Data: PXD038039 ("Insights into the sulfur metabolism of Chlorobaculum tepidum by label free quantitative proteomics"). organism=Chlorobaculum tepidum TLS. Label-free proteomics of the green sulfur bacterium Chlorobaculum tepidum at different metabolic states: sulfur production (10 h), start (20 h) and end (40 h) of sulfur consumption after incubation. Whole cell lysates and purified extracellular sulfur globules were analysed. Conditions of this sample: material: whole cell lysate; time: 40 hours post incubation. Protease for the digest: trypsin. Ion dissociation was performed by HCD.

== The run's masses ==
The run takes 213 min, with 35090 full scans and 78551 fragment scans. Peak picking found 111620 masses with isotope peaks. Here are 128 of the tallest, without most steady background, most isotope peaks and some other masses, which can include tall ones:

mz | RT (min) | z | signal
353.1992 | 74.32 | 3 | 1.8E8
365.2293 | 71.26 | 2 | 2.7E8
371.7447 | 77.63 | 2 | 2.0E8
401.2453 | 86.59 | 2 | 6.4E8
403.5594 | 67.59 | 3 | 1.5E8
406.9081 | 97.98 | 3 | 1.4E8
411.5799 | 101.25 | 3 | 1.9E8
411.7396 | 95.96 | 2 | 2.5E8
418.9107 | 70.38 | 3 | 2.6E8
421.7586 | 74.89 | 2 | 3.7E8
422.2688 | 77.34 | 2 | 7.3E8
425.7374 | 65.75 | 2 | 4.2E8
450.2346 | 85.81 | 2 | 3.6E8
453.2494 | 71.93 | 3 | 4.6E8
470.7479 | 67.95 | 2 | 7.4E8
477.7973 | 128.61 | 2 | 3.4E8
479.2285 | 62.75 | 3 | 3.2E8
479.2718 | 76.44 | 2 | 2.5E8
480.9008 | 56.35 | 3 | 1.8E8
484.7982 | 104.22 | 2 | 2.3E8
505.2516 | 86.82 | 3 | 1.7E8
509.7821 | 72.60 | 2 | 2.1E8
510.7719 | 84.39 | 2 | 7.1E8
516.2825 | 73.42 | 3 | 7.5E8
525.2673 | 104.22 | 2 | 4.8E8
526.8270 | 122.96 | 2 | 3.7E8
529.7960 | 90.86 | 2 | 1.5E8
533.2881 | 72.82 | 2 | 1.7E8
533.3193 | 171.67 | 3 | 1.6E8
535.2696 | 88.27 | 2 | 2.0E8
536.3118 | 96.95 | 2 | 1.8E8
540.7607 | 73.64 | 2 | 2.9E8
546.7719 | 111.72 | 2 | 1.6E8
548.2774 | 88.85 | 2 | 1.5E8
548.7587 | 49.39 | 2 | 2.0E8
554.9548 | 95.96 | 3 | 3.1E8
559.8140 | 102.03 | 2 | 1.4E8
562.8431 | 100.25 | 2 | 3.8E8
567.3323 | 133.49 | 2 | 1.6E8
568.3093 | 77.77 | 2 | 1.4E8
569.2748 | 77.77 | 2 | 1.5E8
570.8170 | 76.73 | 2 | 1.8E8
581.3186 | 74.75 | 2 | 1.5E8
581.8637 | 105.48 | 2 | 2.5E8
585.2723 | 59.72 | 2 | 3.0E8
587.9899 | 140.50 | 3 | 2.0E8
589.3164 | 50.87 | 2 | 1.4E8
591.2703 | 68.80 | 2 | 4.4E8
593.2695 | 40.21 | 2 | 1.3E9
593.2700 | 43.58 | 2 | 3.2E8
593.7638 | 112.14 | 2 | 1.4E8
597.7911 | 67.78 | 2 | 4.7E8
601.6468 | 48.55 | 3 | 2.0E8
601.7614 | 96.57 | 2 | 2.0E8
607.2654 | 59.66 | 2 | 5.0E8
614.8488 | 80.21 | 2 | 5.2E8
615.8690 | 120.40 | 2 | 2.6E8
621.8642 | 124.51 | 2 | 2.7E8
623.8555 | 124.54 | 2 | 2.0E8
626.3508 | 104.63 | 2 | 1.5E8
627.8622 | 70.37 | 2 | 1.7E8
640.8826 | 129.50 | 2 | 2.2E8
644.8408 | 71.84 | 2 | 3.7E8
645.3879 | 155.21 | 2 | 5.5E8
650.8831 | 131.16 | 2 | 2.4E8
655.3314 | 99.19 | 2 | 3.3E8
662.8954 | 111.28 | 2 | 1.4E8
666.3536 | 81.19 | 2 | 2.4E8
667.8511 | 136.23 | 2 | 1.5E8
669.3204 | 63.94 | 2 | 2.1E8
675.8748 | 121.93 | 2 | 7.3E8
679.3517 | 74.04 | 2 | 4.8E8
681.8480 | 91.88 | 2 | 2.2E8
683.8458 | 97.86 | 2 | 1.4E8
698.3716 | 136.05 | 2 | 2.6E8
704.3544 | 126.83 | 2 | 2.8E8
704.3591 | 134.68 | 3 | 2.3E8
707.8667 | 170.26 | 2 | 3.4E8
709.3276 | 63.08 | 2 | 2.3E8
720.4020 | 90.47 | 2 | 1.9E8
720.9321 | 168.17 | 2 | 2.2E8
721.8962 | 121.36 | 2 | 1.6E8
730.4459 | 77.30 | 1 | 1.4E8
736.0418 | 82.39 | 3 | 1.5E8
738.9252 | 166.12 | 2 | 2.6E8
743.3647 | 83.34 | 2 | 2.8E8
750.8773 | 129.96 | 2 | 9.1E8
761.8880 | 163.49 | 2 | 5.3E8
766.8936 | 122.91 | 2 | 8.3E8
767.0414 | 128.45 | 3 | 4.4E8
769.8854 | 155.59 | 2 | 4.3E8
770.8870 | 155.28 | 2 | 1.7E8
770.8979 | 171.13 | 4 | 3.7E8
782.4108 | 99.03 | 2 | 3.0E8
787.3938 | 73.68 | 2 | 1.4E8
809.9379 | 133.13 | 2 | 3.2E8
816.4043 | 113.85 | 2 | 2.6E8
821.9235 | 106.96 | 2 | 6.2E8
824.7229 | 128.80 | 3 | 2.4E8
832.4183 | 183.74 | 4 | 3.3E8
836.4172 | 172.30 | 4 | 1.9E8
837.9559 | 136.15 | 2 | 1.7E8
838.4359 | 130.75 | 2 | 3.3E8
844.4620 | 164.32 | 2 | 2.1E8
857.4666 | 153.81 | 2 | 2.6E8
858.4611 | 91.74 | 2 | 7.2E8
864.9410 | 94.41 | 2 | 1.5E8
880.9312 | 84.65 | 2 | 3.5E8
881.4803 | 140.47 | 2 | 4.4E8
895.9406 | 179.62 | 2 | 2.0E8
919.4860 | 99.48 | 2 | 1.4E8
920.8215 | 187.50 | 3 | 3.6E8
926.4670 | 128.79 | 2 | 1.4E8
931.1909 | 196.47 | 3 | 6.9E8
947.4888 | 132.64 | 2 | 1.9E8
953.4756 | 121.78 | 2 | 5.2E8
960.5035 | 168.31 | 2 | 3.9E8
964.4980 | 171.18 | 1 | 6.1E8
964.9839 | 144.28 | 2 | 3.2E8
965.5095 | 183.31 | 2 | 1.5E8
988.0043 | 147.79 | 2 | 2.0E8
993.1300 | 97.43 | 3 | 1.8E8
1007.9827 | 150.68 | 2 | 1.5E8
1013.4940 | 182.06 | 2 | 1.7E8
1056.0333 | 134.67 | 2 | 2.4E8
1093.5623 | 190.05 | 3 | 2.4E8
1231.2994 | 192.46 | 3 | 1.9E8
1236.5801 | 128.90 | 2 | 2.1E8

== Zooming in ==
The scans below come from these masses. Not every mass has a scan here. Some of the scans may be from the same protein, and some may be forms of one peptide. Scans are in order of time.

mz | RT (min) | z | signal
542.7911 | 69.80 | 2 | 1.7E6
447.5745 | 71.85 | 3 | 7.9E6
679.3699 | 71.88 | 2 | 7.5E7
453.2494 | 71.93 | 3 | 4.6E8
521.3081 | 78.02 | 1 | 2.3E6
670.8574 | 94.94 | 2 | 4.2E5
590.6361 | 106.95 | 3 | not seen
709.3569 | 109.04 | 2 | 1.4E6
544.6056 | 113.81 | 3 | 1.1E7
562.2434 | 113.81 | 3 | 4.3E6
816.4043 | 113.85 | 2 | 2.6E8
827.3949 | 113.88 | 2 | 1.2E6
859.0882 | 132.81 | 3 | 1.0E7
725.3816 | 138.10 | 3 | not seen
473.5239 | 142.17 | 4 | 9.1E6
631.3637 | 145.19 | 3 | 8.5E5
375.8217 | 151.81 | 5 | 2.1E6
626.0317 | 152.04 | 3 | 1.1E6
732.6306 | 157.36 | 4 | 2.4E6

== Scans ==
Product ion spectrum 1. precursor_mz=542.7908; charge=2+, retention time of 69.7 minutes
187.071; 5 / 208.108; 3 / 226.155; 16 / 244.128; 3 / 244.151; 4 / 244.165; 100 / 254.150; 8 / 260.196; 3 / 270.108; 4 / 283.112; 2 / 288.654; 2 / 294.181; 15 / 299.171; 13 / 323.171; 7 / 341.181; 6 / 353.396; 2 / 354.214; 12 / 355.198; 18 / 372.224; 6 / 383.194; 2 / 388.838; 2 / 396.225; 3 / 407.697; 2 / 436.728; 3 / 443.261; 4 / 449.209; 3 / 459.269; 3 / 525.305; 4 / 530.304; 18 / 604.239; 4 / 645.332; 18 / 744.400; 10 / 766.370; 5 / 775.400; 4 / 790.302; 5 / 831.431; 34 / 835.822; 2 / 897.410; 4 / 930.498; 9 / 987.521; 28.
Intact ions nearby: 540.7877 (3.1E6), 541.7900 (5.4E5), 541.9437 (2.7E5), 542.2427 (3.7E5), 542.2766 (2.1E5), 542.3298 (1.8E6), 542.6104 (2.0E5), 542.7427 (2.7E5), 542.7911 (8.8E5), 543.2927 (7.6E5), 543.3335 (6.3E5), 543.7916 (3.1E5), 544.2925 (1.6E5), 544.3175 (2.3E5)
Peptide: PGVSVDAGGGLR [very strong, 99%]
Fragment matches: 226.155 is a3; 244.128 is internal GVS; 254.150 is b3; 323.171 is y7^2+; 341.181 is b4; 459.269 is y5; 530.304 is y6; 645.332 is y7; 744.400 is y8; 831.431 is y9; 930.498 is y10; 987.521 is y11

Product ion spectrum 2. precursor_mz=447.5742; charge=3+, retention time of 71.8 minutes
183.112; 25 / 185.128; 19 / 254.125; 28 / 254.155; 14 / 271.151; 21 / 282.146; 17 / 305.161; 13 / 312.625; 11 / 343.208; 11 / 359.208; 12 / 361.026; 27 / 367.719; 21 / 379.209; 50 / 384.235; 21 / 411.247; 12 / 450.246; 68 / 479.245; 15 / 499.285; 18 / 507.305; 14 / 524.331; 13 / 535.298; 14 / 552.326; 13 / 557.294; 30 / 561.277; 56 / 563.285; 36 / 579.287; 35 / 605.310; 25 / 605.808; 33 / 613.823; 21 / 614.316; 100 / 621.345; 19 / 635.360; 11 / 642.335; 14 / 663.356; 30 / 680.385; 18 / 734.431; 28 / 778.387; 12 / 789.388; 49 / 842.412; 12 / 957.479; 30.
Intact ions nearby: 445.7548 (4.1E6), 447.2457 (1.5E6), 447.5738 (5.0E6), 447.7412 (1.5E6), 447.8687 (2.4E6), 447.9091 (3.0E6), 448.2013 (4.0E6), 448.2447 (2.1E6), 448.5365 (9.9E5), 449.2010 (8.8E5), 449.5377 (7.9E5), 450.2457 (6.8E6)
Peptide: LNRPAQ(-nh3)VEAGFR [moderate, 65%]
Fragment matches: 271.151 is internal NR; 282.146 is internal AQ(-nh3)V; 305.161 is y2-NH3; 379.209 is y3; 384.235 is b3; 450.246 is y4; 479.245 is y9^2+; 524.331 is a5; 535.298 is b5-NH3; 552.326 is b5; 557.294 is y10^2+; 561.277 is y5-H2O; 579.287 is y5; 605.310 is y11-H2O^2+; 605.808 is y11-NH3^2+; 614.316 is y11^2+; 635.360 is a6; 663.356 is b6; 789.388 is y7; 842.412 is y8-H2O; 957.479 is y9

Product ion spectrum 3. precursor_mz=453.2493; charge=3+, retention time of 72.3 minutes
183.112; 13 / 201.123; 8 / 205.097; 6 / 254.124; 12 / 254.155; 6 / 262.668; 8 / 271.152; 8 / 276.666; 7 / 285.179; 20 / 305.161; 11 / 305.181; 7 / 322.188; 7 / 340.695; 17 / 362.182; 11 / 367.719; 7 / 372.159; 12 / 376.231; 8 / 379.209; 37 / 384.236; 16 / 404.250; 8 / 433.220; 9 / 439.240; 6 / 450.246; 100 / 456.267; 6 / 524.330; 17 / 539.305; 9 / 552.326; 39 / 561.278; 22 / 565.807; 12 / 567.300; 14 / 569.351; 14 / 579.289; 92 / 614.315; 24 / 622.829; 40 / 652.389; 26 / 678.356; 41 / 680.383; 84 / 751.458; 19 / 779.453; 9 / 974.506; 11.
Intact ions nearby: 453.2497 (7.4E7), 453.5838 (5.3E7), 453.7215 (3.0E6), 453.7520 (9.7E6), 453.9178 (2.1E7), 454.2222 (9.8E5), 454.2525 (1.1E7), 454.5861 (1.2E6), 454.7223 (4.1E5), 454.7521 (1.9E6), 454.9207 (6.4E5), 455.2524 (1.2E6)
Peptide: LNRPAQVEAGFR [very strong, 99%]
Fragment matches: 205.097 is internal GF; 271.152 is internal NR; 276.666 is b5^2+; 305.161 is y2-NH3; 322.188 is y2; 340.695 is b6^2+; 362.182 is y3-NH3; 379.209 is y3; 384.236 is b3; 433.220 is y4-NH3; 439.240 is internal NRPA; 450.246 is y4; 524.330 is a5; 552.326 is b5; 561.278 is y5-H2O; 565.807 is y10^2+; 579.289 is y5; 614.315 is y11-NH3^2+; 622.829 is y11^2+; 652.389 is a6; 678.356 is y6; 680.383 is b6; 751.458 is a7; 779.453 is b7; 974.506 is y9

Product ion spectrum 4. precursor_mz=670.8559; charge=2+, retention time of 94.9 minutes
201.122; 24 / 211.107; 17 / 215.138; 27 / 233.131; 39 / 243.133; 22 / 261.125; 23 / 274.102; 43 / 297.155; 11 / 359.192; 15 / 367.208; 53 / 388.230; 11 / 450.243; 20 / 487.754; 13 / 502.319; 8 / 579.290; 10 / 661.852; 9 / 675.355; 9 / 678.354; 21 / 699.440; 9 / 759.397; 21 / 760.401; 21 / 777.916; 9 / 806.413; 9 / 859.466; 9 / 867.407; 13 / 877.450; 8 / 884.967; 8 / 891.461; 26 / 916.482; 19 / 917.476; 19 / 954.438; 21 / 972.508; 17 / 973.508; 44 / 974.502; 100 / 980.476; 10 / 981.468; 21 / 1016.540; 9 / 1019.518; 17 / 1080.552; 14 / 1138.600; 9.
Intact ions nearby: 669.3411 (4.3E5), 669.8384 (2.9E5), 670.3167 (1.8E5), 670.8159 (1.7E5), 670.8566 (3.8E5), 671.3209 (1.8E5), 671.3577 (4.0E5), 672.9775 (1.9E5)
Relative to scan 3, the neutral mass is about 17.03 Da lighter. The peaks in common include that scan's y4, y5, y6 and y9. Shifted by that mass: scan 3's b3 to 367.208.
Peptide: LN(-nh3)RPAQVEAGFR [moderate, 70%]
Fragment matches: 211.107 is b2; 297.155 is internal PAQ; 367.208 is b3; 450.243 is y4; 487.754 is y9^2+; 579.290 is y5; 661.852 is precursor-H2O^2+; 678.354 is y6; 806.413 is y7; 877.450 is y8; 891.461 is b8; 974.502 is y9; 1019.518 is b10

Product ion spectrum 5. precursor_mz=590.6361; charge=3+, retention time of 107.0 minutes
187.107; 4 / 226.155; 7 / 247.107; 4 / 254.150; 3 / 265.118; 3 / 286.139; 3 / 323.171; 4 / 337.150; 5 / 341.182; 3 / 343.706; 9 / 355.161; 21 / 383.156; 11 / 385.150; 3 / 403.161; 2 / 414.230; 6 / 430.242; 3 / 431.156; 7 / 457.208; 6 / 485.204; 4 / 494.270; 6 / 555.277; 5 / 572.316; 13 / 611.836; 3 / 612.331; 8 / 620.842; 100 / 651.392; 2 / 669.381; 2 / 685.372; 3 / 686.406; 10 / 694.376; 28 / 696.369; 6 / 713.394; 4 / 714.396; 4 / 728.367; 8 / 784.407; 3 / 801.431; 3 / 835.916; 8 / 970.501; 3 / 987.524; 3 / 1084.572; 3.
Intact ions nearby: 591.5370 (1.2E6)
Peptide: VD(-h2o)GEFPGVSVDAGGGLRR [very weak, 25%]; VDGE(-h2o)FPGVSVDAGGGLRR [very weak, 10%]
The doubt is over which residue is modified.
Fragment matches (best match): 187.107 is internal VS; 254.150 is internal PGV; 286.139 is internal VDA; 341.182 is internal PGVS; 343.706 is y7^2+; 355.161 is a4; 383.156 is b4; 431.156 is internal D(-h2o)GEF; 494.270 is y10^2+; 555.277 is internal PGVSVD; 572.316 is y12^2+; 611.836 is y13-H2O^2+; 612.331 is y13-NH3^2+; 620.842 is y13^2+; 669.381 is y7-NH3; 685.372 is y14-H2O^2+; 686.406 is y7; 694.376 is y14^2+; 784.407 is y8-NH3; 801.431 is y8; 835.916 is y17^2+; 970.501 is y10-NH3; 987.524 is y10

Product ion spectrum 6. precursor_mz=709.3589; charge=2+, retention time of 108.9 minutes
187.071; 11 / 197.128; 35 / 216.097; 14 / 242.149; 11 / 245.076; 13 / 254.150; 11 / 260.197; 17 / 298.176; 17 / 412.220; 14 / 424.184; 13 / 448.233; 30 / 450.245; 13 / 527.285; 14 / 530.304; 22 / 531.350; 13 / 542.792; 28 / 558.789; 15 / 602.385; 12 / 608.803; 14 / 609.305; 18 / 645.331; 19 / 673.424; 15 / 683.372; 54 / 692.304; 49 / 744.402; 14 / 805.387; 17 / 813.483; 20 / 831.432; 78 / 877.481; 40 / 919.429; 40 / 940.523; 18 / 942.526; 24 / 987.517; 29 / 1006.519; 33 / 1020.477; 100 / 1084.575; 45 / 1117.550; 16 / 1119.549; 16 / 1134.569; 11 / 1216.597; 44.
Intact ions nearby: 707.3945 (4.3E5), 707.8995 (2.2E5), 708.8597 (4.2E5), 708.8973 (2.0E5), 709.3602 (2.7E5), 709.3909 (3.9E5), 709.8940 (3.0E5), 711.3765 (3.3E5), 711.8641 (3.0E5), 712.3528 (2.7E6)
Compared with scan 1, this peptide measures about 333.14 Da heavier. The peaks in common include that scan's y6, y7, y8, y9 and y11.
Peptide: GEFPGVSVDAGGGLR [very strong, 99%]
Fragment matches: 187.071 is b2; 254.150 is internal PGV; 530.304 is y6; 542.792 is y12^2+; 645.331 is y7; 744.402 is y8; 831.432 is y9; 987.517 is y11; 1084.575 is y12

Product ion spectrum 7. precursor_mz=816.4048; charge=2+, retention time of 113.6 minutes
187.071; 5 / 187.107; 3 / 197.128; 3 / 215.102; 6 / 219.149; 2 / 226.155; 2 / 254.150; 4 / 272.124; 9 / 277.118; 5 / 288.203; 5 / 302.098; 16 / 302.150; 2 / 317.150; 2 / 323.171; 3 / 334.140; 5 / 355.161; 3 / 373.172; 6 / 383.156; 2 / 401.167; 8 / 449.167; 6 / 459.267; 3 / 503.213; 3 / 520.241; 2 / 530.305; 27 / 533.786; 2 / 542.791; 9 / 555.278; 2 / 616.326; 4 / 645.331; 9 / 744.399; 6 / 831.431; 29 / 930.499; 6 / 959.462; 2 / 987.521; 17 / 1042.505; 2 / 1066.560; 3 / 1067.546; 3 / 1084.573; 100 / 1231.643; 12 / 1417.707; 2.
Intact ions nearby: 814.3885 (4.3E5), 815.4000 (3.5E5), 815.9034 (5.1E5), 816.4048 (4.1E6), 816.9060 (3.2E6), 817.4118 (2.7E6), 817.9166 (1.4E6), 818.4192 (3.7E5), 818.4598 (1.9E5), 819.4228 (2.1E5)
Compared with scan 6, the neutral mass is about 214.09 Da heavier. Recurring here: scan 6's y6, y7, y8, y9, y11, y12 and y12^2+. Shifted by that mass: scan 6's b2 to 401.167 (b4 here).
Peptide: VDGEFPGVSVDAGGGLR [very strong, 99%]
Fragment matches: 187.071 is internal GE; 187.107 is a2; 215.102 is b2; 254.150 is internal PGV; 272.124 is b3; 277.118 is internal EF; 288.203 is y2; 302.098 is internal DGE; 302.150 is internal FPG; 334.140 is internal GEF; 373.172 is a4; 383.156 is b4-H2O; 401.167 is b4; 449.167 is internal DGEF; 459.267 is y5; 530.305 is y6; 533.786 is y12-H2O^2+; 542.791 is y12^2+; 555.278 is internal PGVSVD; 616.326 is y13^2+; 645.331 is y7; 744.399 is y8; 831.431 is y9; 930.499 is y10; 987.521 is y11; 1066.560 is y12-H2O; 1067.546 is y12-NH3; 1084.573 is y12; 1231.643 is y13; 1417.707 is y15

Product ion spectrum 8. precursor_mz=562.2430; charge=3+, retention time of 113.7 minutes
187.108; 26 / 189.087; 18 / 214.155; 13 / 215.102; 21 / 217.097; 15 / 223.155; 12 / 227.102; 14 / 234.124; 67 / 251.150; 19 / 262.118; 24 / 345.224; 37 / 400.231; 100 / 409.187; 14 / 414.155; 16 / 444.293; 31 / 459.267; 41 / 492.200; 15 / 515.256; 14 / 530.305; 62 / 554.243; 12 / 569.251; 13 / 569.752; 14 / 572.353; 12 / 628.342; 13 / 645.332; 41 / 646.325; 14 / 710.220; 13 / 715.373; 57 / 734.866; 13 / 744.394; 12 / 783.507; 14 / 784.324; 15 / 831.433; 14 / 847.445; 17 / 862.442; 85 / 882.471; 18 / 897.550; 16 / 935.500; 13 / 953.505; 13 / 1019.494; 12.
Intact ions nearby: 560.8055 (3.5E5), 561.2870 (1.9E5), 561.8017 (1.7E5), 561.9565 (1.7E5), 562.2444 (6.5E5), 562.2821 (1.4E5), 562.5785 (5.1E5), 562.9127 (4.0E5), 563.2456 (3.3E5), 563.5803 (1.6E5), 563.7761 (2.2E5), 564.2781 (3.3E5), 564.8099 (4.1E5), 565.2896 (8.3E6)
Peptide: unassigned

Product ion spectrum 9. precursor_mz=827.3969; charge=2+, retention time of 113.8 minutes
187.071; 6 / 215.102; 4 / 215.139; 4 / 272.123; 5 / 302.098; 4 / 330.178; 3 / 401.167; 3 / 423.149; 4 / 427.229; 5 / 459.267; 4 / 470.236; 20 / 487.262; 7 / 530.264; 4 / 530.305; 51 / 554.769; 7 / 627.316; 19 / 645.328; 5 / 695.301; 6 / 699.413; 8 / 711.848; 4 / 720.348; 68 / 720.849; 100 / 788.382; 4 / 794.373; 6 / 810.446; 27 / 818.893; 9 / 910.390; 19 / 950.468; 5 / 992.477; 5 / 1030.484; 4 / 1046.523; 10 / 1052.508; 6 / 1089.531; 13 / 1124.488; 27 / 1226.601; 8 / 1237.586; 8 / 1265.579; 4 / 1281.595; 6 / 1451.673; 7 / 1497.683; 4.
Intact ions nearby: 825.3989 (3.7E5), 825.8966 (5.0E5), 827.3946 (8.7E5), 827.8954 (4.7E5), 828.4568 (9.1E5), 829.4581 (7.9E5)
Peptide: VDGEFPGVSVDAGGGLR, carrying a sodium ion in place of a proton (+21.982 Da) at an undetermined site [weak, 40%]
Fragment matches: 187.071 is internal DA; 215.102 is b2; 272.123 is b3; 423.149 is b4; 459.267 is y5; 530.305 is y6; 627.316 is y7-H2O; 645.328 is y7; 720.348 is y15^2+; 720.849 is y15^2+ 13C; 910.390 is b9; 1124.488 is b11

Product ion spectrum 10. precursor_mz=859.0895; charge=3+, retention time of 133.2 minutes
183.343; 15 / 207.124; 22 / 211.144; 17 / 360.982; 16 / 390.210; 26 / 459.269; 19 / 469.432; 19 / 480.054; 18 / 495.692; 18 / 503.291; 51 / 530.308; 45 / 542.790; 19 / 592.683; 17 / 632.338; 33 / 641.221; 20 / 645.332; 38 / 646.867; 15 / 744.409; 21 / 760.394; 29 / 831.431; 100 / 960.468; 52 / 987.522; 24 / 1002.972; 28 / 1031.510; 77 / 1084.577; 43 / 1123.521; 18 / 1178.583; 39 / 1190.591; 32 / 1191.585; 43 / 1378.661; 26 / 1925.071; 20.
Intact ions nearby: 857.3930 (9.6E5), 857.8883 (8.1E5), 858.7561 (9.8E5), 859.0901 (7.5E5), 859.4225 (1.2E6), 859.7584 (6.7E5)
Compared with scan 7, this peptide measures about 943.45 Da heavier. Recurring here: that scan's y5, y6, y7, y8, y9, y11, y12 and y12^2+.
Peptide: SDSQGIEVKVDGEFPGVSVDAGGGLR [strong, 90%]
Fragment matches: 459.269 is y5; 530.308 is y6; 542.790 is y12^2+; 645.332 is y7; 744.409 is y8; 831.431 is y9; 987.522 is y11; 1084.577 is y12; 1178.583 is y24-NH3^2+
Likely co-fragmented peptide: LDIPHPEYGTATTFAEAQEITNR (3+), giving 390.210 is y3; 503.291 is y4; 632.338 is y5; 760.394 is y6; 1031.510 is y9

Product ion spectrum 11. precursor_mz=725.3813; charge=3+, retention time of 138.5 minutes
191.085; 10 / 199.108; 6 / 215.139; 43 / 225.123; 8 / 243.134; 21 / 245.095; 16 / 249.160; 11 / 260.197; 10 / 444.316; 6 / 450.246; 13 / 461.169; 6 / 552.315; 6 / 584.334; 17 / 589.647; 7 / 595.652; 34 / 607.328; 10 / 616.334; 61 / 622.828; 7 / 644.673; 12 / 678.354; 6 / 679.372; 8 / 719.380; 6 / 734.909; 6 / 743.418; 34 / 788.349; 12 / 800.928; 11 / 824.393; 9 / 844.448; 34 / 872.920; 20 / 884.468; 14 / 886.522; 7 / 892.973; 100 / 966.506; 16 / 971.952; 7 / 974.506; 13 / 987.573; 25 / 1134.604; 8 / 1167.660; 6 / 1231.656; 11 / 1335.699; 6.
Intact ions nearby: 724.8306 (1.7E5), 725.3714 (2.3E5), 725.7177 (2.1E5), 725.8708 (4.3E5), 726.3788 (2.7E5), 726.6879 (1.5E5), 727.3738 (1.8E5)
Relative to scan 3, the neutral mass is about 816.40 Da heavier. Recurring here: scan 3's y4, y6, y9 and y11^2+.
Peptide: ELFPSDKLNRPAQVEAGFR [very strong, 99%]
Fragment matches: 215.139 is a2; 225.123 is b2-H2O; 243.134 is b2; 450.246 is y4; 595.652 is y16^3+; 622.828 is y11^2+; 644.673 is y17^3+; 678.354 is y6; 679.372 is y12^2+; 719.380 is precursor-H2O^3+; 734.909 is y13-NH3^2+; 743.418 is y13^2+; 800.928 is y14^2+; 844.448 is y15^2+; 884.468 is y16-NH3^2+; 892.973 is y16^2+; 966.506 is y17^2+; 974.506 is y9

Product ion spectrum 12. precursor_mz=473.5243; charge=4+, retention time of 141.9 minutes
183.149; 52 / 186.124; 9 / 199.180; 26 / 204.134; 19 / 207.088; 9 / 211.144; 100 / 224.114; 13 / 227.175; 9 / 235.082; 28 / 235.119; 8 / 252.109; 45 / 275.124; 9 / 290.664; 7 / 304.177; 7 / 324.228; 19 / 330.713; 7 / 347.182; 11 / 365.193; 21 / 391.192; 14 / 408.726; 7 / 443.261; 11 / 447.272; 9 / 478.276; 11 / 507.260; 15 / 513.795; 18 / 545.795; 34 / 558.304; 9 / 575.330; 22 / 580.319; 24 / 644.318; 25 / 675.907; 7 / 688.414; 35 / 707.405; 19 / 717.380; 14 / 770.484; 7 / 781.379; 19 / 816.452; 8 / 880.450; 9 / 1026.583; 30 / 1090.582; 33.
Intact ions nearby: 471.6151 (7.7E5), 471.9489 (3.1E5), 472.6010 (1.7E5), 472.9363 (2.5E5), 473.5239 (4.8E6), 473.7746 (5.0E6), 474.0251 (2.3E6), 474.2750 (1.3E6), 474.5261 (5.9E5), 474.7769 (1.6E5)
Peptide: ILNHPLIPLVHHGM(ox)VGK [very strong, 99%]
Fragment matches: 186.124 is y2-H2O; 199.180 is a2; 204.134 is y2; 227.175 is b2; 324.228 is internal PLI; 365.193 is internal LNH; 391.192 is y7^2+; 443.261 is y5-CH4SO; 447.272 is internal PLVH; 478.276 is b4; 507.260 is y5; 513.795 is y10-CH4SO^2+; 545.795 is y10^2+; 558.304 is b5-NH3; 575.330 is b5; 580.319 is y6-CH4SO; 644.318 is y6; 688.414 is b6; 707.405 is y13^2+; 717.380 is y7-CH4SO; 781.379 is y7; 816.452 is y8-CH4SO; 880.450 is y8; 1026.583 is y10-CH4SO; 1090.582 is y10

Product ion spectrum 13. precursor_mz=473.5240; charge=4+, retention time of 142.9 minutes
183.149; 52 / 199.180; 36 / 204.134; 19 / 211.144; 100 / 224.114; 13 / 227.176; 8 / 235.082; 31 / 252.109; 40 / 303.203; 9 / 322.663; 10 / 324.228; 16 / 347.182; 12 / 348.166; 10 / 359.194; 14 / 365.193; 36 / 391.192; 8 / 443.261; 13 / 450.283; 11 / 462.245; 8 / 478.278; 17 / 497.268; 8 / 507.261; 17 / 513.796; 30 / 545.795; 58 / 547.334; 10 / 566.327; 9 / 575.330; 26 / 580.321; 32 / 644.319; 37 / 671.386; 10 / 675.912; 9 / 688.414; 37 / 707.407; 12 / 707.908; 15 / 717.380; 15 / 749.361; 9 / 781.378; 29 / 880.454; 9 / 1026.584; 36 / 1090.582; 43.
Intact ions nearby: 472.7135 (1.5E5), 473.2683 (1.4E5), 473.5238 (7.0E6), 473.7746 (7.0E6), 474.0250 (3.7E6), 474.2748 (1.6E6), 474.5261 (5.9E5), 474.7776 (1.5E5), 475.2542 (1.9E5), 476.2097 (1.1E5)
Same precursor as scan 12. Shared peaks include scan 12's y5, y6, y7, y7^2+, y8, y10, y10^2+ and y13^2+.
Peptide: ILNHPLIPLVHHGM(ox)VGK [very strong, 99%]
Fragment matches: 183.149 is internal PL-CO; 199.180 is a2; 204.134 is y2; 211.144 is internal PL; 224.114 is internal NH-CO; 227.176 is b2; 252.109 is internal NH; 303.203 is y3; 322.663 is y6^2+; 324.228 is internal PLI; 359.194 is y7-CH4SO^2+; 365.193 is internal LNH; 391.192 is y7^2+; 443.261 is y5-CH4SO; 450.283 is a4; 462.245 is internal LNHP; 478.278 is b4; 497.268 is y9^2+; 507.261 is y5; 513.796 is y10-CH4SO^2+; 545.795 is y10^2+; 547.334 is a5; 575.330 is b5; 580.321 is y6-CH4SO; 644.319 is y6; 671.386 is b6-NH3; 688.414 is b6; 707.407 is y13^2+; 707.908 is y13^2+ 13C; 717.380 is y7-CH4SO; 781.378 is y7; 880.454 is y8; 1026.584 is y10-CH4SO; 1090.582 is y10

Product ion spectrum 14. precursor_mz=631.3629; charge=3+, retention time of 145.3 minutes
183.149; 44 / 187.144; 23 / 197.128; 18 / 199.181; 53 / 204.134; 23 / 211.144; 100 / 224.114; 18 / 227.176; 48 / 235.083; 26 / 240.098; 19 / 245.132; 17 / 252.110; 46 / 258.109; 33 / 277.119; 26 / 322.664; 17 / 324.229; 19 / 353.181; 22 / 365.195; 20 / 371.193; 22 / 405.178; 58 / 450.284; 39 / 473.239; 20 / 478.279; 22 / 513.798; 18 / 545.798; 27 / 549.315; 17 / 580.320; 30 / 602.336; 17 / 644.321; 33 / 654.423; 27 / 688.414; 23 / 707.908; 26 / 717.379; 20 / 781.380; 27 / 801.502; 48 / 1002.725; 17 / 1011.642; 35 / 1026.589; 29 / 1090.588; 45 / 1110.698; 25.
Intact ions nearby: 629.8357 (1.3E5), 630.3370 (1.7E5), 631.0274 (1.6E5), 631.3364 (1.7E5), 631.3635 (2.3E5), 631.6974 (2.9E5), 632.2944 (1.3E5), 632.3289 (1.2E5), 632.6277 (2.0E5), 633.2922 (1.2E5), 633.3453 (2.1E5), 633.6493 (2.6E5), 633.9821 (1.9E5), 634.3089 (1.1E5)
Peptide: ILNHPLIPLVHHGM(ox)VGK picked at isotope +1 [very strong, 98%]
Fragment matches: 199.181 is a2; 204.134 is y2; 227.176 is b2; 322.664 is y6^2+; 324.229 is internal PLI; 365.195 is internal LNH; 450.284 is a4; 478.279 is b4; 513.798 is y10-CH4SO^2+; 545.798 is y10^2+; 580.320 is y6-CH4SO; 602.336 is y11^2+; 644.321 is y6; 688.414 is b6; 717.379 is y7-CH4SO; 781.380 is y7; 801.502 is b7; 1011.642 is b9; 1026.589 is y10-CH4SO; 1090.588 is y10; 1110.698 is b10

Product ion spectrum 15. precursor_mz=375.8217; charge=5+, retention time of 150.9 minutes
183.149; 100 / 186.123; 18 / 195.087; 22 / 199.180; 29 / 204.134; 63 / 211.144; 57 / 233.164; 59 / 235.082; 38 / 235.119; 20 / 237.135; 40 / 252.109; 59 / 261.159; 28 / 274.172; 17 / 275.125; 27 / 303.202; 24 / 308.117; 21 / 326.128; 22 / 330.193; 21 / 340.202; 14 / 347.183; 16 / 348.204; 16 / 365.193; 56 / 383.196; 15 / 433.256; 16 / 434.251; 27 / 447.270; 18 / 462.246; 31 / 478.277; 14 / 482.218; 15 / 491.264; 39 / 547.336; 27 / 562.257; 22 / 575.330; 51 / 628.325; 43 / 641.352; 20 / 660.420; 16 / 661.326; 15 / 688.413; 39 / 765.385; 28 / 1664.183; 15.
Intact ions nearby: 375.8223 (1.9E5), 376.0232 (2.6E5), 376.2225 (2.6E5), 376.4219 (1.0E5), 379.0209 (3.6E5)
Against scan 13, the neutral mass is about 15.99 Da lighter. Shared peaks include scan 13's b4, b5, b6, y2 and y3. Moved by the same mass, divided by the ion's charge: scan 13's y5 to 491.264, y6 to 628.325, y7 to 765.385, y7^2+ to 383.196.
Peptide: ILNHPLIPLVHHGMVGK [very strong, 99%]
Fragment matches: 186.123 is y2-H2O; 199.180 is a2; 204.134 is y2; 303.202 is y3; 326.128 is internal HGM; 348.204 is internal HPL; 365.193 is internal LNH; 383.196 is y7^2+; 447.270 is internal PLVH; 462.246 is internal LNHP; 478.277 is b4; 491.264 is y5; 547.336 is b10-NH3^2+; 575.330 is b5; 628.325 is y6; 641.352 is internal PLVHHG; 660.420 is a6; 688.413 is b6; 765.385 is y7

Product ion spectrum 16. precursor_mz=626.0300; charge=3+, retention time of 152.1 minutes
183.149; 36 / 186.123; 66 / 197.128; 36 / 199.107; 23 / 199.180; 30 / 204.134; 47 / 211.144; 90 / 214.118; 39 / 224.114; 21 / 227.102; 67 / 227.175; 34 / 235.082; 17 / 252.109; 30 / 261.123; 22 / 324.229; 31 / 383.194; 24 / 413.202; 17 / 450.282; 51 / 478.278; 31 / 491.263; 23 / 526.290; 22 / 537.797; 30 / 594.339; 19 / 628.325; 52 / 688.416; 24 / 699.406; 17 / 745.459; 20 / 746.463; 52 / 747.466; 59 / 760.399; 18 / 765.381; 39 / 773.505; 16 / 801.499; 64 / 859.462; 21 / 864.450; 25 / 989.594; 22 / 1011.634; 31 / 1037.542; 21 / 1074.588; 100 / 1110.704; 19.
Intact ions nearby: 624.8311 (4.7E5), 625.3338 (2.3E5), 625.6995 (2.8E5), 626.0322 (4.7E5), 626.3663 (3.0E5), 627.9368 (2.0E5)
Peptide: ILNHPLIPLVHHGMVGK picked at isotope +1 [very strong, 99%]
Fragment matches: 183.149 is internal PL-CO; 186.123 is y2-H2O; 199.180 is a2; 204.134 is y2; 211.144 is internal PL; 224.114 is internal NH-CO; 227.175 is b2; 252.109 is internal NH; 324.229 is internal PLI; 383.194 is y7^2+; 450.282 is a4; 478.278 is b4; 491.263 is y5; 537.797 is y10^2+; 594.339 is y11^2+; 628.325 is y6; 688.416 is b6; 699.406 is y13^2+; 765.381 is y7; 773.505 is a7; 801.499 is b7; 864.450 is y8; 1011.634 is b9; 1074.588 is y10; 1110.704 is b10

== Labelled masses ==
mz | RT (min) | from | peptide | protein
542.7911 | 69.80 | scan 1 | PGVSVDAGGGLR | fmoA
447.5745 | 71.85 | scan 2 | LNRPAQ(-nh3)VEAGFR (uncertain) | fmoA, if the peptide is right
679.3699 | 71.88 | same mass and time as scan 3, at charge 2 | LNRPAQVEAGFR | fmoA
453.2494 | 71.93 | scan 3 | LNRPAQVEAGFR | fmoA
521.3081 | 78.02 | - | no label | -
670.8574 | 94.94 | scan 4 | LN(-nh3)RPAQVEAGFR (uncertain) | fmoA, if the peptide is right
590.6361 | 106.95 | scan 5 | VD(-h2o)GEFPGVSVDAGGGLRR (only a guess) | fmoA, if the peptide is right
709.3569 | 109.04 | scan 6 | GEFPGVSVDAGGGLR | fmoA
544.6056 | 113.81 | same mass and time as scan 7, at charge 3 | VDGEFPGVSVDAGGGLR | fmoA
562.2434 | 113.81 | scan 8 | no label | -
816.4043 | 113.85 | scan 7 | VDGEFPGVSVDAGGGLR | fmoA
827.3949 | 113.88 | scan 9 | VDGEFPGVSVDAGGGLR with a sodium ion in place of a proton (+21.982 Da) (unlocalised) (only a guess) | fmoA, if the peptide is right
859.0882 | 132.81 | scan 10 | SDSQGIEVKVDGEFPGVSVDAGGGLR | fmoA
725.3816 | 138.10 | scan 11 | ELFPSDKLNRPAQVEAGFR | fmoA
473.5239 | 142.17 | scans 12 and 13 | ILNHPLIPLVHHGM(ox)VGK | fmoA
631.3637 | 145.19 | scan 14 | ILNHPLIPLVHHGM(ox)VGK picked at isotope +1 | fmoA
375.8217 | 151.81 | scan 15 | ILNHPLIPLVHHGMVGK | fmoA
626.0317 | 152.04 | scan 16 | ILNHPLIPLVHHGMVGK picked at isotope +1 | fmoA
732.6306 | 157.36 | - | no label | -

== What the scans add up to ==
- Scans 1, 3, 6, 7, 10, 11, 12, 13, 14, 15 and 16: 7 peptides of Bacteriochlorophyll a protein (fmoA, Q46393). These scans cover residues 241-285 and 287-303 of its 366 residues. Scans 2, 4, 5 and 9 may belong here too.